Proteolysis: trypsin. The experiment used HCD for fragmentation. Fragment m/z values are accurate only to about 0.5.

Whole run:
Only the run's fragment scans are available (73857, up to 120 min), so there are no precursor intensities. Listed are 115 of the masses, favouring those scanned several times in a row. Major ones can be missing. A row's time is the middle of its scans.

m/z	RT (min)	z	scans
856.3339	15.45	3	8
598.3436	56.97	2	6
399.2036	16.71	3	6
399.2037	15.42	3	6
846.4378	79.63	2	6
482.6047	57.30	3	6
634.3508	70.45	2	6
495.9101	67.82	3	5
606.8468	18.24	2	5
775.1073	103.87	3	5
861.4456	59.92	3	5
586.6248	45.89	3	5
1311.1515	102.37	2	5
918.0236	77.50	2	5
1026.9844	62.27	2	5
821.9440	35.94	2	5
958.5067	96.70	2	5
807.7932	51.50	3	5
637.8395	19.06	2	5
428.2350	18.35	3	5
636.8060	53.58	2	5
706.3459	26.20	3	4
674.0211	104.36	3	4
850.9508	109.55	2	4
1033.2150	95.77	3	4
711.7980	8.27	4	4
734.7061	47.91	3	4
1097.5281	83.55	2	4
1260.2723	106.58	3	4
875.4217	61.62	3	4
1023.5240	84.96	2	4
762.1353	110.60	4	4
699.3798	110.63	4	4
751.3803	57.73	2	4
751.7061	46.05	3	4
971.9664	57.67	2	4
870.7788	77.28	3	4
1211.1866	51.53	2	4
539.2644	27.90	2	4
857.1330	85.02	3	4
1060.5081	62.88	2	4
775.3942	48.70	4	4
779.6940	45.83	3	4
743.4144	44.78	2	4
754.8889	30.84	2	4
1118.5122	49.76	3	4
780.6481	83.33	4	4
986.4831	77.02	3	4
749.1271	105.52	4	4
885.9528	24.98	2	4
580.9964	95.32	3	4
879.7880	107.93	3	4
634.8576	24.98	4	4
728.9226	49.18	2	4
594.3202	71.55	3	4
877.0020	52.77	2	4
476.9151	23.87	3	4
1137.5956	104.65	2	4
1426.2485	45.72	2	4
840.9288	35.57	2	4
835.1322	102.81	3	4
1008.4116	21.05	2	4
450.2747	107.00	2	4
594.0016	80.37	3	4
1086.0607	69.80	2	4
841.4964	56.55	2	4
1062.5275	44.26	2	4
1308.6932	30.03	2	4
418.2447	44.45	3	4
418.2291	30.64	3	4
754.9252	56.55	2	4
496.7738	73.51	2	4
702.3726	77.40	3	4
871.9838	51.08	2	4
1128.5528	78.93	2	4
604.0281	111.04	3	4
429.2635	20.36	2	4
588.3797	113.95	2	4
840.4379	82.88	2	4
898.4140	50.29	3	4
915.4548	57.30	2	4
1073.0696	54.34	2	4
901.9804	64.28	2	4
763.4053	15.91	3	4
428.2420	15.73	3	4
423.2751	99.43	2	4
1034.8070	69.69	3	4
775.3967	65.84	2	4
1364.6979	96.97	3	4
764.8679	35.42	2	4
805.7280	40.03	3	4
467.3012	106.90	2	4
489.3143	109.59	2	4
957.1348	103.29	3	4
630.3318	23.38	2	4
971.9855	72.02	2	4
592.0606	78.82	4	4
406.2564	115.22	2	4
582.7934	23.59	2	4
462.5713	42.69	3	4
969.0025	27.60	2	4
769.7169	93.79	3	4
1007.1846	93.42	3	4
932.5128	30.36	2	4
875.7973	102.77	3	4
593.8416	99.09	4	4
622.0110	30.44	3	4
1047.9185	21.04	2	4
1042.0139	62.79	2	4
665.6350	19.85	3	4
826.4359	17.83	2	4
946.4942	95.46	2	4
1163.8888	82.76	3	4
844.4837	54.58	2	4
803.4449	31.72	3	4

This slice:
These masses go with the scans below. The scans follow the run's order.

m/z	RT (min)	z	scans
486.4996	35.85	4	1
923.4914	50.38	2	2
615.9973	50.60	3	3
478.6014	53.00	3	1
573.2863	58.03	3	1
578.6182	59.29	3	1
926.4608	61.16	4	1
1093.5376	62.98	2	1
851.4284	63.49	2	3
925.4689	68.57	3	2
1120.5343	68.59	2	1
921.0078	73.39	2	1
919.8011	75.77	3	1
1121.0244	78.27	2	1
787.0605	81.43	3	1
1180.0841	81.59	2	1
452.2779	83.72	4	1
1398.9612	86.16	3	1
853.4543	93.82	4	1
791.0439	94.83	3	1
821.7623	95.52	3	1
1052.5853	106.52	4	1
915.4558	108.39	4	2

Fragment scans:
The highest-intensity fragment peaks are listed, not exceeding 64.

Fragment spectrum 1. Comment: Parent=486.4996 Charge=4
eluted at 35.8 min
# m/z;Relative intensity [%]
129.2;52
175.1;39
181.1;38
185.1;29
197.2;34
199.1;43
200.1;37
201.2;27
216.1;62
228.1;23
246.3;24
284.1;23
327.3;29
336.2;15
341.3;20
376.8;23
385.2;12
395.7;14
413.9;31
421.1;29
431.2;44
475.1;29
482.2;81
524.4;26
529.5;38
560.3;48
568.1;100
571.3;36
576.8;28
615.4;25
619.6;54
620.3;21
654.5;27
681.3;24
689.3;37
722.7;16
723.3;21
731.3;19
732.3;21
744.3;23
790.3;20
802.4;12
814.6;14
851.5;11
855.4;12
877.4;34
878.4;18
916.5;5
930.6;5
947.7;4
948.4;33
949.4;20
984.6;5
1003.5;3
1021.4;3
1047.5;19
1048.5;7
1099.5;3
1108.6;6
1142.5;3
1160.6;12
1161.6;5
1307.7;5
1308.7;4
Putative IDs:
  SQPWHFIVASTEEGKAR (confidence 0.99)
Labelled peaks: y1 = 175.1, y4 = 431.2, y5 = 560.3, y6 = 689.3, y7 = 790.3, y7++ = 395.7, y8 = 877.4, y9 = 948.4, y9++ = 475.1, y10 = 1047.5, y10++ = 524.4, y11 = 1160.6, y12 = 1307.7, y12++ = 654.5, y13++ = 723.3, y15+++ = 576.8, y16+++ = 619.6, b2 = 216.1, y2-H2O = 228.1, y11-H2O = 1142.5, y9 iso1 = 949.4, y11 iso1 = 1161.6, y12 iso1 = 1308.7

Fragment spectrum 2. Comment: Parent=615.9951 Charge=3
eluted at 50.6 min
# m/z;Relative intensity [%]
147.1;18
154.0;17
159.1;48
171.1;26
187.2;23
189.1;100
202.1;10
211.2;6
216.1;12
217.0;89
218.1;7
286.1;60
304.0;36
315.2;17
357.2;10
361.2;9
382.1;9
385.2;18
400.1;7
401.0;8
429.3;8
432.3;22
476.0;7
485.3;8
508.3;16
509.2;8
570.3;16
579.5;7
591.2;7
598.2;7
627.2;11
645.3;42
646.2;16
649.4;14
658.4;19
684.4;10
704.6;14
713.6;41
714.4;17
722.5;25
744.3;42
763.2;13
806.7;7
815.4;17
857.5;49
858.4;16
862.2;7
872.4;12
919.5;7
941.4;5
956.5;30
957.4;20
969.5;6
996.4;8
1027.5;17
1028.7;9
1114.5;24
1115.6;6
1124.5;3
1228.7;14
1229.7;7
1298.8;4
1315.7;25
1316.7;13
Putative IDs:
  SESVQSNSAVLVHFTLK (confidence 0.99)
Labelled peaks: y1 = 147.1, y3 = 361.2, y4 = 508.3, y5 = 645.3, y6 = 744.3, y7 = 857.5, y7++ = 429.3, y8 = 956.5, y9 = 1027.5, y10 = 1114.5, y11 = 1228.7, y12 = 1315.7, y12++ = 658.4, y13++ = 722.5, y15++ = 815.4, b2 = 217.0, b3 = 304.0, b4++ = 202.1, y5-H2O = 627.2, y12-H2O++ = 649.4, b3-H2O = 286.1, b4-H2O = 385.2, b8-H2O++ = 401.0, a2 = 189.1, y5 iso1 = 646.2, y7 iso1 = 858.4, y8 iso1 = 957.4, y9 iso1 = 1028.7, y10 iso1 = 1115.6, y11 iso1 = 1229.7, y12 iso1 = 1316.7

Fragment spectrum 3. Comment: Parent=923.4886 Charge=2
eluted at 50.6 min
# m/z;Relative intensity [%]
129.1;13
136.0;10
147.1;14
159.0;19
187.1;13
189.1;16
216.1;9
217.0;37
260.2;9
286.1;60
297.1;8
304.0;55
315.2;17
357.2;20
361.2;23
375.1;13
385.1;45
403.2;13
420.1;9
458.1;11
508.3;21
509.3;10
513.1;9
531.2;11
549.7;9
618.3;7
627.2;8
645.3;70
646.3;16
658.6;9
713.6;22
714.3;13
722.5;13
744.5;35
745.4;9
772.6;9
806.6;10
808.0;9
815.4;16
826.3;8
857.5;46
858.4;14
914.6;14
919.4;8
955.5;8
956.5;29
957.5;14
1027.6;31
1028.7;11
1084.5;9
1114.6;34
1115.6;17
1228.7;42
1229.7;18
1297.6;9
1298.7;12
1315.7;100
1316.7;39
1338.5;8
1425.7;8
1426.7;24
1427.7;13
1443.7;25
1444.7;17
The same neutral mass as scan 2, at another charge and at about the same time. The peaks in common include scan 2's y8, y9, y10, y11, y12, y12++, y13++ and y15++.
Putative IDs:
  SESVQSNSAVLVHFTLK (confidence 0.99)
Labelled peaks: y1 = 147.1, y2 = 260.2, y3 = 361.2, y4 = 508.3, y5 = 645.3, y6 = 744.5, y7 = 857.5, y8 = 956.5, y9 = 1027.6, y10 = 1114.6, y11 = 1228.7, y12 = 1315.7, y12++ = 658.6, y13 = 1443.7, y13++ = 722.5, y15++ = 815.4, b2 = 217.0, b3 = 304.0, b4 = 403.2, b5 = 531.2, b6 = 618.3, b13 = 1338.5, y1-H2O = 129.1, y5-H2O = 627.2, y13-NH3 = 1426.7, y15-H2O++ = 806.6, b3-H2O = 286.1, b4-H2O = 385.1, b5-H2O = 513.1, b11-H2O = 1084.5, a2 = 189.1, a4 = 375.1, precursor-H2O++ = 914.6, y4 iso1 = 509.3, y5 iso1 = 646.3, y6 iso1 = 745.4, y7 iso1 = 858.4, y8 iso1 = 957.5, y9 iso1 = 1028.7, y10 iso1 = 1115.6, y11 iso1 = 1229.7, y12 iso1 = 1316.7, y13-NH3 iso1 = 1427.7, y13 iso1 = 1444.7

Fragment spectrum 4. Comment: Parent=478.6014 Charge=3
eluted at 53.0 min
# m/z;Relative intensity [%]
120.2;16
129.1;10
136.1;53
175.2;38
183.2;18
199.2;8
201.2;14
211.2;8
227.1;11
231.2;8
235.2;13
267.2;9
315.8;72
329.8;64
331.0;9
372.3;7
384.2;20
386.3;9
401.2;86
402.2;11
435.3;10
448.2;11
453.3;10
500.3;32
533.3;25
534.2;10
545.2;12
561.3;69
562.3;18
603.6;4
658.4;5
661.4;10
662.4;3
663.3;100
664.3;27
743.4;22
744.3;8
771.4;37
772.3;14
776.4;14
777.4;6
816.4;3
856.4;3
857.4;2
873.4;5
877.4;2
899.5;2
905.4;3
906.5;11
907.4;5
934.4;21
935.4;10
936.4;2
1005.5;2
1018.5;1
Putative IDs:
  SRFGLPIYVPER (confidence 0.99)
Labelled peaks: y1 = 175.2, y3 = 401.2, y3++ = 201.2, y4 = 500.3, y5 = 663.3, y6 = 776.4, y7 = 873.4, b4 = 448.2, b5 = 561.3, b6 = 658.4, b6++ = 329.8, b7 = 771.4, b7++ = 386.3, b8 = 934.4, y3-NH3 = 384.2, y7-NH3 = 856.4, b2-NH3 = 227.1, a5 = 533.3, imm(F) = 120.2, imm(Y) = 136.1, y3 iso1 = 402.2, b5 iso1 = 562.3, y5 iso1 = 664.3, b7 iso1 = 772.3, y6 iso1 = 777.4, b8 iso1 = 935.4

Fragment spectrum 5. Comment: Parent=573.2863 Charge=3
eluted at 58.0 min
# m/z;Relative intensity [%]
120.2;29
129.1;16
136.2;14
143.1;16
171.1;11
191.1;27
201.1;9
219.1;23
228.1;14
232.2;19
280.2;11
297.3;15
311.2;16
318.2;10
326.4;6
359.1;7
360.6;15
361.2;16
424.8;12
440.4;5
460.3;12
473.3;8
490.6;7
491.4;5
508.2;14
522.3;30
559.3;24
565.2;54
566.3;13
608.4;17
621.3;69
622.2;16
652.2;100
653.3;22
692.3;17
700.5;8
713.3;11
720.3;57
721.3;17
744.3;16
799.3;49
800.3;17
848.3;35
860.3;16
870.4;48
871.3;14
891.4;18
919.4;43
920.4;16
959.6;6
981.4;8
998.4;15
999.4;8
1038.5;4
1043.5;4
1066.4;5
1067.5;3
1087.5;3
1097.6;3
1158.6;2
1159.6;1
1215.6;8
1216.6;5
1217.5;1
Putative IDs:
  RW[+15.9949]YVVQAFSGFEGR (confidence 0.75)
Labelled peaks: y2 = 232.2, y3 = 361.2, y4 = 508.2, y5 = 565.2, y6 = 652.2, y7 = 799.3, y8 = 870.4, y9 = 998.4, y10 = 1097.6, b2 = 359.1, b3 = 522.3, b4 = 621.3, b4++ = 311.2, b5 = 720.3, b5++ = 360.6, b6 = 848.3, b6++ = 424.8, b7 = 919.4, b7++ = 460.3, b8 = 1066.4, b12++ = 744.3, y9-NH3 = 981.4, y9-H2O++ = 490.6, a1 = 129.1, a5 = 692.3, imm(F) = 120.2, imm(Y) = 136.2, y5 iso1 = 566.3, b4 iso1 = 622.2, y6 iso1 = 653.3, b5 iso1 = 721.3, y7 iso1 = 800.3, y8 iso1 = 871.3, b7 iso1 = 920.4, y9 iso1 = 999.4, b8 iso1 = 1067.5

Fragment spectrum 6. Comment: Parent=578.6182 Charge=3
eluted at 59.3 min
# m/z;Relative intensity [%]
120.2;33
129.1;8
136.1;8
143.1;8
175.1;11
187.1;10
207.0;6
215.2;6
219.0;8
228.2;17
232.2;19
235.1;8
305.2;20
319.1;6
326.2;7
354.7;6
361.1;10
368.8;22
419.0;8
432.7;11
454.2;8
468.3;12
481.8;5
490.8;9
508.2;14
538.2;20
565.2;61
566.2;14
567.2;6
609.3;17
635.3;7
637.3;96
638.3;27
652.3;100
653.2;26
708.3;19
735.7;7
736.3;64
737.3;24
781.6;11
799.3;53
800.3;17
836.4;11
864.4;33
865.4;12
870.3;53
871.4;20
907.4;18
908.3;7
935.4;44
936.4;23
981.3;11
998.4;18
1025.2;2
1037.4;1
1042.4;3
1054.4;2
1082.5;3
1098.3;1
Putative IDs:
  RW[+31.9898]YVVQAFSGFEGR (confidence 0.80)
Labelled peaks: y1 = 175.1, y2 = 232.2, y3 = 361.1, y4 = 508.2, y5 = 565.2, y6 = 652.3, y7 = 799.3, y8 = 870.3, y9 = 998.4, b3 = 538.2, b4 = 637.3, b4++ = 319.1, b5 = 736.3, b5++ = 368.8, b6 = 864.4, b6++ = 432.7, b7 = 935.4, b7++ = 468.3, b8 = 1082.5, y6-NH3 = 635.3, y9-H2O++ = 490.8, a1 = 129.1, a4 = 609.3, a6 = 836.4, imm(F) = 120.2, imm(Y) = 136.1, y5 iso1 = 566.2, b4 iso1 = 638.3, y6 iso1 = 653.2, b5 iso1 = 737.3, y7 iso1 = 800.3, b6 iso1 = 865.4, y8 iso1 = 871.4, b7 iso1 = 936.4

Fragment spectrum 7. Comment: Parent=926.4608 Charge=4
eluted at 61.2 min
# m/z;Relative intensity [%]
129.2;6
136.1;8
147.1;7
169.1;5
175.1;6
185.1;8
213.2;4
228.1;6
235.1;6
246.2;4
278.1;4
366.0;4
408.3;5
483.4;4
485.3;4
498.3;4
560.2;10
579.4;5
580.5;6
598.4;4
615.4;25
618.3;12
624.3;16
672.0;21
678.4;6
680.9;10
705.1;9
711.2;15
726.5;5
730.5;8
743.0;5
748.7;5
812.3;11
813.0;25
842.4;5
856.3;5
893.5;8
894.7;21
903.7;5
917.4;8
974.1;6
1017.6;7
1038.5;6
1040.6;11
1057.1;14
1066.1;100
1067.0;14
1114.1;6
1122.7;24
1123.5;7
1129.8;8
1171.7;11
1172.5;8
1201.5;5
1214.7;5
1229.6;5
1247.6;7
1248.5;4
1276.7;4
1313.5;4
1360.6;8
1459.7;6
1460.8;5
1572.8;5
Putative IDs:
  SSAAGAERTAEESLVLPSSGHIFEHTLGSYPISSSK (confidence 0.90)
Labelled peaks: y4 = 408.3, y6 = 618.3, y10 = 1038.5, y12 = 1276.7, y18++ = 974.1, y19++ = 1017.6, y20++ = 1066.1, y20+++ = 711.2, y21++ = 1122.7, y32+++ = 1129.8, b2 = 175.1, b3 = 246.2, b13 = 1247.6, b13++ = 624.3, b14 = 1360.6, b14++ = 680.9, b15 = 1459.7, b16 = 1572.8, y1-H2O = 129.2, y20-H2O++ = 1057.1, y20-H2O+++ = 705.1, b3-H2O = 228.1, b13-H2O = 1229.6, b14-H2O++ = 672.0, imm(Y) = 136.1, b13 iso1 = 1248.5, b15 iso1 = 1460.8

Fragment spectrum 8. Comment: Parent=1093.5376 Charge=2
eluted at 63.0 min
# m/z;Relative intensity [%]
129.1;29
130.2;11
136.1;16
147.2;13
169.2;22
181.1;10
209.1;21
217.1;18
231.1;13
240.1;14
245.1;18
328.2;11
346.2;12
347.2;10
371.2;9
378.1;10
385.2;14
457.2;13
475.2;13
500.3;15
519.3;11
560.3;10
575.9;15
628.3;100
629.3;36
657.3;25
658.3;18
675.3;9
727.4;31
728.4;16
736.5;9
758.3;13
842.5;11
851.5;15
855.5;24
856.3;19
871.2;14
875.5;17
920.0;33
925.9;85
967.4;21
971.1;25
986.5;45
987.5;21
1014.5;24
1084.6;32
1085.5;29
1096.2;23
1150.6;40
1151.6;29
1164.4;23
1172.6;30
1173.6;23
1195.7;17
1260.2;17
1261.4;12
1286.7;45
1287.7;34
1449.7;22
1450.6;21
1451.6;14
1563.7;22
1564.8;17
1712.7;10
Putative IDs:
  LMTEFNYN[+0.9840]SVMQVPRVEK (confidence 0.80)
  LMTEFN[+0.9840]YNSVMQVPRVEK (confidence 0.05)
  LMTEFNYNSVMQVPRVEK as its M+1 isotope (confidence 0.05)
Labelled peaks for the leading candidate: y1 = 147.2, y5 = 628.3, y6 = 727.4, y7 = 855.5, y8 = 986.5, y10 = 1172.6, y12 = 1450.6, y13 = 1564.8, b2 = 245.1, b3 = 346.2, b4 = 475.2, b8 = 1014.5, y1-H2O = 129.1, b3-H2O = 328.2, b4-H2O = 457.2, a2 = 217.1, precursor-H2O++ = 1084.6, imm(Y) = 136.1, y5 iso1 = 629.3, y6 iso1 = 728.4, y8 iso1 = 987.5, y10 iso1 = 1173.6, y12 iso1 = 1451.6

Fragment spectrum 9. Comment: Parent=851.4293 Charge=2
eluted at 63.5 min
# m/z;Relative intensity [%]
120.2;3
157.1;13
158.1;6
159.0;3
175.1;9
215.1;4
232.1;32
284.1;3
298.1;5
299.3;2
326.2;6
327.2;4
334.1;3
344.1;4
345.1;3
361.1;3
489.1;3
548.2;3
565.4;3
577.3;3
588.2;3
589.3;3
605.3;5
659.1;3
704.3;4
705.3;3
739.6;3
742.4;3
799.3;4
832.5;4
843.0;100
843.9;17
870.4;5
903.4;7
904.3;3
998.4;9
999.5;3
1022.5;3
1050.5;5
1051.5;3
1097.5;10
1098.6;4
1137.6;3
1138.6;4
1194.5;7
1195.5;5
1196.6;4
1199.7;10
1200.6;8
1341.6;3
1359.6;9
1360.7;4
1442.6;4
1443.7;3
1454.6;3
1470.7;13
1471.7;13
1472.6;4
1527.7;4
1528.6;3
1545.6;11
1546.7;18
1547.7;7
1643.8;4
Putative IDs:
  RWYVVQAFSGFEGR (confidence 0.99)
Labelled peaks: y1 = 175.1, y2 = 232.1, y3 = 361.1, y7 = 799.3, y8 = 870.4, y9 = 998.4, y10 = 1097.5, y12 = 1359.6, y13 = 1545.6, b4 = 605.3, b5 = 704.3, b6 = 832.5, b7 = 903.4, b8 = 1050.5, b9 = 1137.6, b10 = 1194.5, b12 = 1470.7, y1-H2O = 157.1, y2-NH3 = 215.1, y3-NH3 = 344.1, y5-NH3 = 548.2, b2-NH3 = 326.2, b3-NH3 = 489.1, b4-NH3 = 588.2, a4 = 577.3, a8 = 1022.5, b7 iso1 = 904.3, y9 iso1 = 999.5, b8 iso1 = 1051.5, y10 iso1 = 1098.6, b10 iso1 = 1195.5, y12 iso1 = 1360.7, b12 iso1 = 1471.7

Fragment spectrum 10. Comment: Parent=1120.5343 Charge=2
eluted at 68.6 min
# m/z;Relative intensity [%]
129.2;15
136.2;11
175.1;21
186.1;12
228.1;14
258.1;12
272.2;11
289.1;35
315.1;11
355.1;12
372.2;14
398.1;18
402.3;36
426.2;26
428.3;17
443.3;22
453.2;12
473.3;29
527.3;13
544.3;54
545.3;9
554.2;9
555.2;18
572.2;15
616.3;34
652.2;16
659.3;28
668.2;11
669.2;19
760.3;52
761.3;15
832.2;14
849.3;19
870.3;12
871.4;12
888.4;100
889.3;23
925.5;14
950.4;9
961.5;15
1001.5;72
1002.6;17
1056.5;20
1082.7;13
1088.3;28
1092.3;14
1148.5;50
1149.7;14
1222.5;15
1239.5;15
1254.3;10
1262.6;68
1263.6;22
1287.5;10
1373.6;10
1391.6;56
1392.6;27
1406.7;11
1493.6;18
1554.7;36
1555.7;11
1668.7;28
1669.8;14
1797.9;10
Putative IDs:
  SGLNAENYENFIQTDAAINR (confidence 0.99)
Labelled peaks: y1 = 175.1, y2 = 289.1, y3 = 402.3, y4 = 473.3, y5 = 544.3, y6 = 659.3, y7 = 760.3, y8 = 888.4, y9 = 1001.5, y10 = 1148.5, y11 = 1262.6, y12 = 1391.6, y13 = 1554.7, y14 = 1668.7, y15 = 1797.9, b3 = 258.1, b4 = 372.2, b5 = 443.3, b6 = 572.2, b8 = 849.3, b10 = 1092.3, b11 = 1239.5, y2-NH3 = 272.2, y5-NH3 = 527.3, y8-H2O = 870.3, y12-H2O = 1373.6, b4-NH3 = 355.1, b5-NH3 = 426.2, b6-H2O = 554.2, b6-NH3 = 555.2, b7-H2O = 668.2, b7-NH3 = 669.2, b8-NH3 = 832.2, b9-NH3 = 961.5, b11-NH3 = 1222.5, a9 = 950.4, imm(Y) = 136.2, y5 iso1 = 545.3, y7 iso1 = 761.3, y8 iso1 = 889.3, y9 iso1 = 1002.6, y10 iso1 = 1149.7, y11 iso1 = 1263.6, y12 iso1 = 1392.6, y13 iso1 = 1555.7, y14 iso1 = 1669.8

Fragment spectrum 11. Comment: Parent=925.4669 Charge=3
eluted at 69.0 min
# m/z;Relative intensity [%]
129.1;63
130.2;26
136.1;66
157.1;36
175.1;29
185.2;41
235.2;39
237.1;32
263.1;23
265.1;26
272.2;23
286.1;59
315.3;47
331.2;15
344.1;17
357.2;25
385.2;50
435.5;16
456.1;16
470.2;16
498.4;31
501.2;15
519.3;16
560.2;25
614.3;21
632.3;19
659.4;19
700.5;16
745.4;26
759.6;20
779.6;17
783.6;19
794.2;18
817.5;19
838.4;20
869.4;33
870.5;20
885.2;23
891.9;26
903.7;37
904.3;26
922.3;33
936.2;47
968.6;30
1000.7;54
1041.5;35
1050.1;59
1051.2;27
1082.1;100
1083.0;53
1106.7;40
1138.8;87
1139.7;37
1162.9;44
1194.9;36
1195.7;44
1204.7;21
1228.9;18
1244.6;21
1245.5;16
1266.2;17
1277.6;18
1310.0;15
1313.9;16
Putative IDs:
  GVEVIIYEPVM[+15.9949]KEDSFFNSRLER as its M+1 isotope (confidence 0.85)
  GVEVIIYEP[+15.9949]VMKEDSFFNSRLER as its M+1 isotope (confidence 0.05)
These differ only in where the modification sits.
Labelled peaks for the leading candidate: y1 = 175.1, y11++ = 700.5, y13++ = 838.4, y15++ = 936.2, y17++ = 1082.1, y18++ = 1138.8, y18+++ = 759.6, y19++ = 1194.9, y20++ = 1244.6, b2 = 157.1, b3 = 286.1, b4 = 385.2, b5 = 498.4, a2 = 129.1, a5 = 470.2, imm(Y) = 136.1

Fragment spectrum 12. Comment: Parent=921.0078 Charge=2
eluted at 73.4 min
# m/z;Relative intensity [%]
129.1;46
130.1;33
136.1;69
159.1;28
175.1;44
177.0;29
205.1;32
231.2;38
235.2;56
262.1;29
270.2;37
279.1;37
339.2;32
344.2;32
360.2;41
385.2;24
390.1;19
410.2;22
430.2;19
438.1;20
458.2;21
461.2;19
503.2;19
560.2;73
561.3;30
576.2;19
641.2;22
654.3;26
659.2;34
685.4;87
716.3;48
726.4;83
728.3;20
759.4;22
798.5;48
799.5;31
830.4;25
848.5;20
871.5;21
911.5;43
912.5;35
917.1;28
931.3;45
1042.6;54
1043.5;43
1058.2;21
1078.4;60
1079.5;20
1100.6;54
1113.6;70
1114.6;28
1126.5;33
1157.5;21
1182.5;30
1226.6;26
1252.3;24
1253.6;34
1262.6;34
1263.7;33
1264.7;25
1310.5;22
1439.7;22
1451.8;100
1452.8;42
Putative IDs:
  GFGQPQLAMILPLDGRK (confidence 0.99)
Labelled peaks: y3 = 360.2, y6 = 685.4, y7 = 798.5, y8 = 911.5, y9 = 1042.6, y10 = 1113.6, y11 = 1226.6, y13 = 1451.8, y13++ = 726.4, b2 = 205.1, b3 = 262.1, b4 = 390.1, b7 = 728.3, b12 = 1253.6, y1-H2O = 129.1, y4-NH3 = 458.2, a2 = 177.0, y10 iso1 = 1114.6, y13 iso1 = 1452.8

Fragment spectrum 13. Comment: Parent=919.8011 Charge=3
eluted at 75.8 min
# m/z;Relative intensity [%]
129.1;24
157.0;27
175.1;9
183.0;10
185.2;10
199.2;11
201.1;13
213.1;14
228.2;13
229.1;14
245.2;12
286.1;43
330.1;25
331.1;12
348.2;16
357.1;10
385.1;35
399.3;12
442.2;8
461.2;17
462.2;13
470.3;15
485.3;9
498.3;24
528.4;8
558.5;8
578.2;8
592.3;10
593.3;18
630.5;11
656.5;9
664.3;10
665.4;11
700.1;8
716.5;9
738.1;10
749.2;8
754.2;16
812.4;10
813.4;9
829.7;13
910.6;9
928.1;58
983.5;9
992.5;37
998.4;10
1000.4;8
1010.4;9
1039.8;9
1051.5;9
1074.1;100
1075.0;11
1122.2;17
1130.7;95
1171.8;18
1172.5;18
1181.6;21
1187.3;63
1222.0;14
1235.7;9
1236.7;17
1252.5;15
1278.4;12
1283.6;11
Putative IDs:
  GVEVIIYEPVMKEDSFFNSRLER (confidence 0.99)
Labelled peaks: y1 = 175.1, y9++ = 578.2, y11++ = 700.1, y15++ = 928.1, y17++ = 1074.1, y17+++ = 716.5, y18++ = 1130.7, y18+++ = 754.2, y19++ = 1187.3, y20++ = 1236.7, b2 = 157.0, b3 = 286.1, b4 = 385.1, b5 = 498.3, b9 = 1000.4, y3-H2O = 399.3, y8-NH3 = 1051.5, y10-H2O = 1252.5, b6-H2O = 593.3, a2 = 129.1, a5 = 470.3, y7++ or y11-H2O+++ = 461.2, y16++ or b17++ = 992.5

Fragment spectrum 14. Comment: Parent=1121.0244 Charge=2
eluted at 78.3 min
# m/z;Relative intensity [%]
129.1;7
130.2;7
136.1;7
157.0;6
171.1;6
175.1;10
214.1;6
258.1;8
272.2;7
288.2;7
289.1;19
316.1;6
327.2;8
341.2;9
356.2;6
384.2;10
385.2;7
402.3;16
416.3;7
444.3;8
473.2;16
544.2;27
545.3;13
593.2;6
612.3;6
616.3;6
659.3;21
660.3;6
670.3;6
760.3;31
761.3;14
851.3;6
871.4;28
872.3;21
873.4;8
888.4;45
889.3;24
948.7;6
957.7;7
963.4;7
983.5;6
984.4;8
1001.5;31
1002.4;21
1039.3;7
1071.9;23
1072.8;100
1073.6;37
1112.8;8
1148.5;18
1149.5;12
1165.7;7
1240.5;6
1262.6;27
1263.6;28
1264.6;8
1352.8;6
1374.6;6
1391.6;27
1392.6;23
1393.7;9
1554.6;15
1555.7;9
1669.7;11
Compared with scan 10, the neutral mass is about 0.98 Da heavier. Recurring here: scan 10's y6, y7, y8, y9, y10, y11, y12 and y13.
Putative IDs:
  SGLN[+0.9840]AENYENFIQTDAAINR (confidence 0.85)
  SGLNAEN[+0.9840]YENFIQTDAAINR (confidence 0.05)
These differ only in where the modification sits.
Labelled peaks for the leading candidate: y1 = 175.1, y2 = 289.1, y3 = 402.3, y4 = 473.2, y5 = 544.2, y6 = 659.3, y7 = 760.3, y8 = 888.4, y9 = 1001.5, y10 = 1148.5, y11 = 1262.6, y12 = 1391.6, y13 = 1554.6, b3 = 258.1, b5 = 444.3, b11 = 1240.5, y1-H2O = 157.0, y2-NH3 = 272.2, y3-H2O = 384.2, y8-NH3 = 871.4, y9-NH3 = 984.4, y12-NH3 = 1374.6, b4-NH3 = 356.2, b7-NH3 = 670.3, a15 = 1669.7, imm(Y) = 136.1, y5 iso1 = 545.3, y6 iso1 = 660.3, y7 iso1 = 761.3, y8 iso1 = 889.3, y9 iso1 = 1002.4, y10 iso1 = 1149.5, y12 iso1 = 1392.6, y13 iso1 = 1555.7

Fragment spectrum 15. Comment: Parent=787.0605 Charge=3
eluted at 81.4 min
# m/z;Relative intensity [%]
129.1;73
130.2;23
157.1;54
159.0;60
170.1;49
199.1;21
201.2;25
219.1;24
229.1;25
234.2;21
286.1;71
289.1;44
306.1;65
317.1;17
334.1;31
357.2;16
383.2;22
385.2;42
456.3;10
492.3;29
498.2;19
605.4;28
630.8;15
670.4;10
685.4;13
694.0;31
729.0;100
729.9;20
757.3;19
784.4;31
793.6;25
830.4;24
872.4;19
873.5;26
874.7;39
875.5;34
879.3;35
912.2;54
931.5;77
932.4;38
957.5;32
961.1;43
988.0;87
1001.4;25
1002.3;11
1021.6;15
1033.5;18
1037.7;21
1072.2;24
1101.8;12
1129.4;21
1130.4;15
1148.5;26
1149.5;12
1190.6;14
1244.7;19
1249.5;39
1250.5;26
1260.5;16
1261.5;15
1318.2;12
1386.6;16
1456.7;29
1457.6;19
Against scan 13, this peptide measures about 398.22 Da lighter. Shared peaks include that scan's b2, b3, b4 and b5. Moved by the same mass, divided by the ion's charge: that scan's y15++ to 729.0 (y12++ here), y17++ to 874.7 (y14++ here), y18++ to 931.5 (y15++ here), y19++ to 988.0 (y16++ here), y20++ to 1037.7 (y17++ here).
Putative IDs:
  GVEVIIYEPVMKEDSFFNSR (confidence 0.99)
Labelled peaks: y5 = 670.4, y6 = 757.3, y7 = 872.4, y8 = 1001.4, y9 = 1129.4, y10 = 1260.5, y10++ = 630.8, y12 = 1456.7, y12++ = 729.0, y14++ = 874.7, y15++ = 931.5, y16++ = 988.0, y17++ = 1037.7, b2 = 157.1, b3 = 286.1, b4 = 385.2, b5 = 498.2, a2 = 129.1, a4 = 357.2, y13++ or b14-NH3++ = 793.6, y8 iso1 = 1002.3, y9 iso1 = 1130.4, y10 iso1 = 1261.5, y12 iso1 = 1457.6

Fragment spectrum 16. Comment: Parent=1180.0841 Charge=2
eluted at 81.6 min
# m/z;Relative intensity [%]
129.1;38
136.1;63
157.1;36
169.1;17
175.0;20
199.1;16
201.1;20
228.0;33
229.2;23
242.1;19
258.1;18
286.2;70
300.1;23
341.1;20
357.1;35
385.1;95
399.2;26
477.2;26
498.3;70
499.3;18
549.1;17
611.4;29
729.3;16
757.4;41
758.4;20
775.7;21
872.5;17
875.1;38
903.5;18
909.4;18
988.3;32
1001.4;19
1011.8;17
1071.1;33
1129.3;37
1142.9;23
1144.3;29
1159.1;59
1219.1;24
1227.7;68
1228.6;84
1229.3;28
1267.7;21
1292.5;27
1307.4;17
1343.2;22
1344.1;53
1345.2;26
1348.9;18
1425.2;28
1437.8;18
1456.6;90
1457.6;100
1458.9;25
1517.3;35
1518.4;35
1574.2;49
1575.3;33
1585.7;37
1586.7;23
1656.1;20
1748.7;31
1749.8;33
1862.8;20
The same neutral mass as scan 15, in a different charge state and at about the same time. Recurring here: scan 15's y6, y7, y8, y9, y12, y12++, y14++ and y16++.
Putative IDs:
  GVEVIIYEPVMKEDSFFNSR (confidence 0.99)
Labelled peaks: y1 = 175.0, y6 = 757.4, y7 = 872.5, y8 = 1001.4, y9 = 1129.3, y12 = 1456.6, y12++ = 729.3, y13 = 1585.7, y14 = 1748.7, y14++ = 875.1, y16++ = 988.3, b2 = 157.1, b3 = 286.2, b4 = 385.1, b5 = 498.3, b6 = 611.4, b8 = 903.5, a2 = 129.1, a3 = 258.1, imm(Y) = 136.1, b5 iso1 = 499.3, y6 iso1 = 758.4, y12 iso1 = 1457.6, y13 iso1 = 1586.7, y14 iso1 = 1749.8

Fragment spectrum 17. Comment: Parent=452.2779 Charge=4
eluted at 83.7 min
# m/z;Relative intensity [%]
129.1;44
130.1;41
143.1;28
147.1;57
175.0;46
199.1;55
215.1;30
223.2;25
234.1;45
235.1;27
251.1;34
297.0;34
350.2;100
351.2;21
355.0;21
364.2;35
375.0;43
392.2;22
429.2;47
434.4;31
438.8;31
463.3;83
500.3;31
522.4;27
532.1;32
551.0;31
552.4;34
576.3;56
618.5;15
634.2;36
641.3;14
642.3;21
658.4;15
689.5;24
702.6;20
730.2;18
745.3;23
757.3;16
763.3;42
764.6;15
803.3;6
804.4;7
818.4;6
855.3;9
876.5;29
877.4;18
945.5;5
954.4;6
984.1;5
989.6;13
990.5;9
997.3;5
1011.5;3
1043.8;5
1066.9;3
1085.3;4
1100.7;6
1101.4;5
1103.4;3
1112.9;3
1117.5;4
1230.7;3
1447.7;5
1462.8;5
Putative IDs:
  VIHILIQLIEKEMVK (confidence 0.99)
Labelled peaks: y1 = 147.1, y5 = 634.2, y6 = 763.3, y7 = 876.5, y7++ = 438.8, y8 = 989.6, y9 = 1117.5, y10 = 1230.7, y13+++ = 532.1, b3 = 350.2, b4 = 463.3, b5 = 576.3, b6 = 689.5, b9 = 1043.8, b9++ = 522.4, b11+++ = 434.4, y1-H2O = 129.1, y6-H2O = 745.3, y9-NH3 = 1100.7, b4-H2O++ = 223.2, b11-H2O++ or b11-NH3++ = 642.3, b3 iso1 = 351.2, y7 iso1 = 877.4, y8 iso1 = 990.5

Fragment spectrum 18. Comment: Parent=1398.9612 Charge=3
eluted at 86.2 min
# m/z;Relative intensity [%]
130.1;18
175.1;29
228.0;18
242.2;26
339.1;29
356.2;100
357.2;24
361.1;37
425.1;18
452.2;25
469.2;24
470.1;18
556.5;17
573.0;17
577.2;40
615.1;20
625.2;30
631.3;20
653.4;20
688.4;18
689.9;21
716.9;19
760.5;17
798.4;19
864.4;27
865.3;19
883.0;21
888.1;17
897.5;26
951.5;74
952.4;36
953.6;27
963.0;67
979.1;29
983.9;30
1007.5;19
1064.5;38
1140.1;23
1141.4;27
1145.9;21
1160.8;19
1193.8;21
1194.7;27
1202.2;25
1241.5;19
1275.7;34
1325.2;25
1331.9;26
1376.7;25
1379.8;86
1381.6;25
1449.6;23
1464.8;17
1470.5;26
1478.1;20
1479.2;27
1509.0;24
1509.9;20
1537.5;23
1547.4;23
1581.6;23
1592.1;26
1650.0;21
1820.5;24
Putative IDs:
  LNQLSNQVDN[+0.9840]LRLADNDSDGSPMDSDGEELSSSISEWR (confidence 0.45)
  LNQLSNQVDNLRLADN[+0.9840]DSDGSPMDSDGEELSSSISEWR (confidence 0.40)
These differ only in where the modification sits.
Labelled peaks for the leading candidate: y1 = 175.1, y2 = 361.1, y4 = 577.2, y7 = 864.4, y8 = 951.5, y9 = 1064.5, y12 = 1379.8, y14 = 1581.6, y27++ = 1478.1, y29++ = 1592.1, y30++ = 1650.0, y33++ = 1820.5, b2 = 228.0, b3 = 356.2, b4 = 469.2, b5 = 556.5, b7 = 798.4, b8 = 897.5, b3-NH3 = 339.1, b6-NH3 = 653.4, b17++ or y17++ = 963.0, y22++ or y10 = 1193.8, b3 iso1 = 357.2, y7 iso1 = 865.3, y8 iso1 = 952.4

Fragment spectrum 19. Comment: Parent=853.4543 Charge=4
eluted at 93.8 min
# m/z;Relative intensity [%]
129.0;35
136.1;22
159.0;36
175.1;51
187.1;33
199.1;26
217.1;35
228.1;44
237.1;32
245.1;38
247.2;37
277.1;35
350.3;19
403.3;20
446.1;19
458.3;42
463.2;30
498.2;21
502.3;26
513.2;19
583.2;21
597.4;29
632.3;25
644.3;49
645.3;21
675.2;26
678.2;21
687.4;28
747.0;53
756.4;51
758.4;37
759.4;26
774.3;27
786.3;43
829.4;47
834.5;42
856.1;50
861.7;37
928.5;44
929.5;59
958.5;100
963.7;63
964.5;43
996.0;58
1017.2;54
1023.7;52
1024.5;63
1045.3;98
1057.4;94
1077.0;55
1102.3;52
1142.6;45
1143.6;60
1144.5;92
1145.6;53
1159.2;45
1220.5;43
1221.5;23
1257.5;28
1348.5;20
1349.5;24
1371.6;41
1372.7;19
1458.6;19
Putative IDs:
  HVILGTQQFKPNEFASQINLSVENAWGILR as its M+1 isotope (confidence 0.75)
  HVILGTQQFKPNEFASQIN[+0.9840]LSVENAWGILR (confidence 0.10)
Labelled peaks for the leading candidate: y1 = 175.1, y4 = 458.3, y5 = 644.3, y7 = 829.4, y8 = 958.5, y9 = 1057.4, y10 = 1144.5, y11 = 1257.5, y12 = 1371.6, b2 = 237.1, b3 = 350.3, b4 = 463.2, b9 = 1024.5, b9++ = 513.2, b13++ = 747.0, b15++ = 856.1, b17++ = 963.7, b19++ = 1077.0, b24++ = 1348.5, b5-H2O = 502.3, imm(W) = 159.0, y5 iso1 = 645.3, y10 iso1 = 1145.6, y12 iso1 = 1372.7

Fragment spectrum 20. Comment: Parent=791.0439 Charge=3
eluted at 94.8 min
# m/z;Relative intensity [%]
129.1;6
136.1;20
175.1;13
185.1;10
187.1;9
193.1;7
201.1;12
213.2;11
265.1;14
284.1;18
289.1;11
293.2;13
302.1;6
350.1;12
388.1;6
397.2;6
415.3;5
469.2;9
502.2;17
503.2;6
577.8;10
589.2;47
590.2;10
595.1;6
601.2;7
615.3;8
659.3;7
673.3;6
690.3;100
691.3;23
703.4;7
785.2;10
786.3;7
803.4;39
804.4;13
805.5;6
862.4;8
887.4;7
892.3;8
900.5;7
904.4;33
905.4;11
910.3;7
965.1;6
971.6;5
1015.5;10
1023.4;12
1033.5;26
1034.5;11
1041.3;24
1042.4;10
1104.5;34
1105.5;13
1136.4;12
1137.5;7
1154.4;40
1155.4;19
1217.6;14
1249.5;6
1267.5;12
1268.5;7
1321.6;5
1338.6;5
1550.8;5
Putative IDs:
  YEGFGPN[+0.9840]GSMIIAETLTSNVNR (confidence 0.90)
Labelled peaks: y1 = 175.1, y2 = 289.1, y3 = 388.1, y4 = 502.2, y5 = 589.2, y6 = 690.3, y7 = 803.4, y8 = 904.4, y9 = 1033.5, y10 = 1104.5, y11 = 1217.6, b2 = 293.2, b3 = 350.1, b9 = 910.3, b10 = 1041.3, b11 = 1154.4, b11++ = 577.8, b12 = 1267.5, b13 = 1338.6, y6-NH3 = 673.3, y8-NH3 = 887.4, y9-H2O = 1015.5, y17-H2O++ = 900.5, b9-H2O = 892.3, b10-H2O = 1023.4, b11-H2O = 1136.4, b12-H2O = 1249.5, b13-NH3 = 1321.6, a2 = 265.1, a4 = 469.2, imm(Y) = 136.1, y4 iso1 = 503.2, y5 iso1 = 590.2, y6 iso1 = 691.3, y7 iso1 = 804.4, y8 iso1 = 905.4, y9 iso1 = 1034.5, b10 iso1 = 1042.4, y10 iso1 = 1105.5, b11-H2O iso1 = 1137.5, b11 iso1 = 1155.4, b12 iso1 = 1268.5

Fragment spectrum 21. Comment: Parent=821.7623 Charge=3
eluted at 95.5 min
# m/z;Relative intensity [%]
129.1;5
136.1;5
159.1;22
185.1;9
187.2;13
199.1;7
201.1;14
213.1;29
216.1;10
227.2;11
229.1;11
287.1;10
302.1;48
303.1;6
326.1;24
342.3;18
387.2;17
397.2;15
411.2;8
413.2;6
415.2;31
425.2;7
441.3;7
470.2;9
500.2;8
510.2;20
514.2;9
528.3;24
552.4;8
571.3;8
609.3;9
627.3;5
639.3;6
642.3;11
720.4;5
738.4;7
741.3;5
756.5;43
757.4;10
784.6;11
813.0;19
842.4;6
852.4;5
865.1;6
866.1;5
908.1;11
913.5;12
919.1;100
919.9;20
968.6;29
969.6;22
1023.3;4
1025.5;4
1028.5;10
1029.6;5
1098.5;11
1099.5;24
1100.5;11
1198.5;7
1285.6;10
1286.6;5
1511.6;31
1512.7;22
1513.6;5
Putative IDs:
  SVDILVPDLPESVADATVATWHK (confidence 0.99)
Labelled peaks: y3 = 470.2, y4 = 571.3, y5 = 642.3, y6 = 741.3, y7 = 842.4, y8 = 913.5, y9 = 1028.5, y10 = 1099.5, y11 = 1198.5, y12 = 1285.6, y14 = 1511.6, y14++ = 756.5, y15++ = 813.0, y17++ = 919.1, y18++ = 968.6, b2 = 187.2, b3 = 302.1, b4 = 415.2, b5 = 528.3, b6 = 627.3, y1-H2O = 129.1, b4-H2O = 397.2, b5-H2O = 510.2, b6-H2O = 609.3, a4 = 387.2, a5 = 500.2, imm(W) = 159.1, y9 iso1 = 1029.6, y10 iso1 = 1100.5, y12 iso1 = 1286.6, y14 iso1 = 1512.7

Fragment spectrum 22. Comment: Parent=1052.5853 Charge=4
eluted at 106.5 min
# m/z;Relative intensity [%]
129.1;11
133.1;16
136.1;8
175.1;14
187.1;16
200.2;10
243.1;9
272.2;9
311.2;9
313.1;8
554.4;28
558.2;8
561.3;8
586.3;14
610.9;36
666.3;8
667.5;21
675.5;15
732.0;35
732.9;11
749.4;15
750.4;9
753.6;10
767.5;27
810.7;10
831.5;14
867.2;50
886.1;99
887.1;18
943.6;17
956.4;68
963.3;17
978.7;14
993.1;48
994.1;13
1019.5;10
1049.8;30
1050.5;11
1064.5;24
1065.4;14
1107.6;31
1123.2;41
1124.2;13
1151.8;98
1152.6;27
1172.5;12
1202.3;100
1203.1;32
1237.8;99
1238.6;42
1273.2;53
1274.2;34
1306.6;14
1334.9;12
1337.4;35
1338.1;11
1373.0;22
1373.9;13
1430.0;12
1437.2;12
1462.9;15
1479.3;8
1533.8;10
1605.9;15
Putative IDs:
  IGLVRPGTALELLEAQAATGFIVDPVSNLRLPVEEAYKR as its M+1 isotope (confidence 0.80)
  IGLVRPGTALELLEAQ[+0.9840]AATGFIVDPVSNLRLPVEEAYKR (confidence 0.10)
Labelled peaks for the leading candidate: y1 = 175.1, y5 = 666.3, y16++ = 943.6, y17++ = 993.1, y18++ = 1049.8, y19++ = 1123.2, y19+++ = 749.4, y20++ = 1151.8, y21++ = 1202.3, y22++ = 1237.8, y23++ = 1273.2, y24++ = 1337.4, y25++ = 1373.0, y26++ = 1437.2, b10 = 978.7, b11 = 1107.6, b11++ = 554.4, b12++ = 610.9, b13++ = 667.5, b14 = 1462.9, b14++ = 732.0, b15 = 1533.8, b15++ = 767.5, b16++ = 831.5, b17++ = 867.2, y29-H2O++ = 1605.9, b7-H2O = 675.5, y15++ or y24-H2O+++ = 886.1, imm(Y) = 136.1

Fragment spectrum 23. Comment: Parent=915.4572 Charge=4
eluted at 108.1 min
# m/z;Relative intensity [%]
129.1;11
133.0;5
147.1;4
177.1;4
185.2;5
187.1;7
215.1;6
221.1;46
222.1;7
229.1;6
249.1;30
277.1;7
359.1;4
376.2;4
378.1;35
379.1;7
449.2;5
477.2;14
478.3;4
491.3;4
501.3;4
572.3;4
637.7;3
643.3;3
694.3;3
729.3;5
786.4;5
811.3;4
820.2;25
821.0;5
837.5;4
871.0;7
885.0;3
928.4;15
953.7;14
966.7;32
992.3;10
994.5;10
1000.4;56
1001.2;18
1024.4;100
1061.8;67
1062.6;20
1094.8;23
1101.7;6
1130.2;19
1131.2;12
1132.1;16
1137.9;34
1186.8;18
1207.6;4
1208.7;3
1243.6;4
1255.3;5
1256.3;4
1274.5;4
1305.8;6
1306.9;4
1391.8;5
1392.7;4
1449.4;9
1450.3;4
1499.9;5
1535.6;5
Putative IDs:
  TFEVLATN[+0.9840]GDTHLGGEDFDSRLINYLVEEFKK (confidence 0.80)
  TFEVLATNGDTHLGGEDFDSRLINYLVEEFKK as its M+1 isotope (confidence 0.10)
A deamidated peptide is hard to tell from a heavier isotope of the unmodified one.
Labelled peaks for the leading candidate: y1 = 147.1, y13++ = 820.2, y18++ = 1101.7, y19++ = 1130.2, y21++ = 1255.3, y22++ = 1305.8, y24++ = 1391.8, y24+++ = 928.4, y25++ = 1449.4, y25+++ = 966.7, y26++ = 1499.9, y26+++ = 1000.4, y28+++ = 1061.8, y29+++ = 1094.8, y30+++ = 1137.9, b2 = 249.1, b3 = 378.1, b4 = 477.2, b18++ = 953.7, y1-H2O = 129.1, b5-H2O = 572.3, b6-H2O = 643.3, a2 = 221.1, y20++ or y31+++ = 1186.8, b3 iso1 = 379.1, b4 iso1 = 478.3

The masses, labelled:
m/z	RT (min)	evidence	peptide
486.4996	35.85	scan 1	SQPWHFIVASTEEGKAR
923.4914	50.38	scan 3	SESVQSNSAVLVHFTLK
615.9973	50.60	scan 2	SESVQSNSAVLVHFTLK
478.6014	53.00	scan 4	SRFGLPIYVPER
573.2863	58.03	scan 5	RW[+15.9949]YVVQAFSGFEGR (uncertain)
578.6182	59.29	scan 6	RW[+31.9898]YVVQAFSGFEGR (uncertain)
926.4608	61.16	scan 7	SSAAGAERTAEESLVLPSSGHIFEHTLGSYPISSSK
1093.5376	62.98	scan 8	LMTEFNYN[+0.9840]SVMQVPRVEK (modification uncertain)
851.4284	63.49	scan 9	RWYVVQAFSGFEGR
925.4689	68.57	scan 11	GVEVIIYEPVM[+15.9949]KEDSFFNSRLER as its M+1 isotope (site uncertain)
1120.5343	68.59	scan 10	SGLNAENYENFIQTDAAINR
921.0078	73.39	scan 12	GFGQPQLAMILPLDGRK
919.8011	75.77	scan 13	GVEVIIYEPVMKEDSFFNSRLER
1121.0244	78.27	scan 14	SGLN[+0.9840]AENYENFIQTDAAINR (site uncertain)
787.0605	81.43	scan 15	GVEVIIYEPVMKEDSFFNSR
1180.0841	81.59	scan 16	GVEVIIYEPVMKEDSFFNSR
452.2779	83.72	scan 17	VIHILIQLIEKEMVK
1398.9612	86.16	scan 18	LNQLSNQVDN[+0.9840]LRLADNDSDGSPMDSDGEELSSSISEWR (site uncertain)
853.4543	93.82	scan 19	HVILGTQQFKPNEFASQINLSVENAWGILR as its M+1 isotope (modification uncertain)
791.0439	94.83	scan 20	YEGFGPN[+0.9840]GSMIIAETLTSNVNR
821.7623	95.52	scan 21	SVDILVPDLPESVADATVATWHK
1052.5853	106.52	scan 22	IGLVRPGTALELLEAQAATGFIVDPVSNLRLPVEEAYKR as its M+1 isotope (modification uncertain)
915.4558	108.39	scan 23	TFEVLATN[+0.9840]GDTHLGGEDFDSRLINYLVEEFKK (uncertain)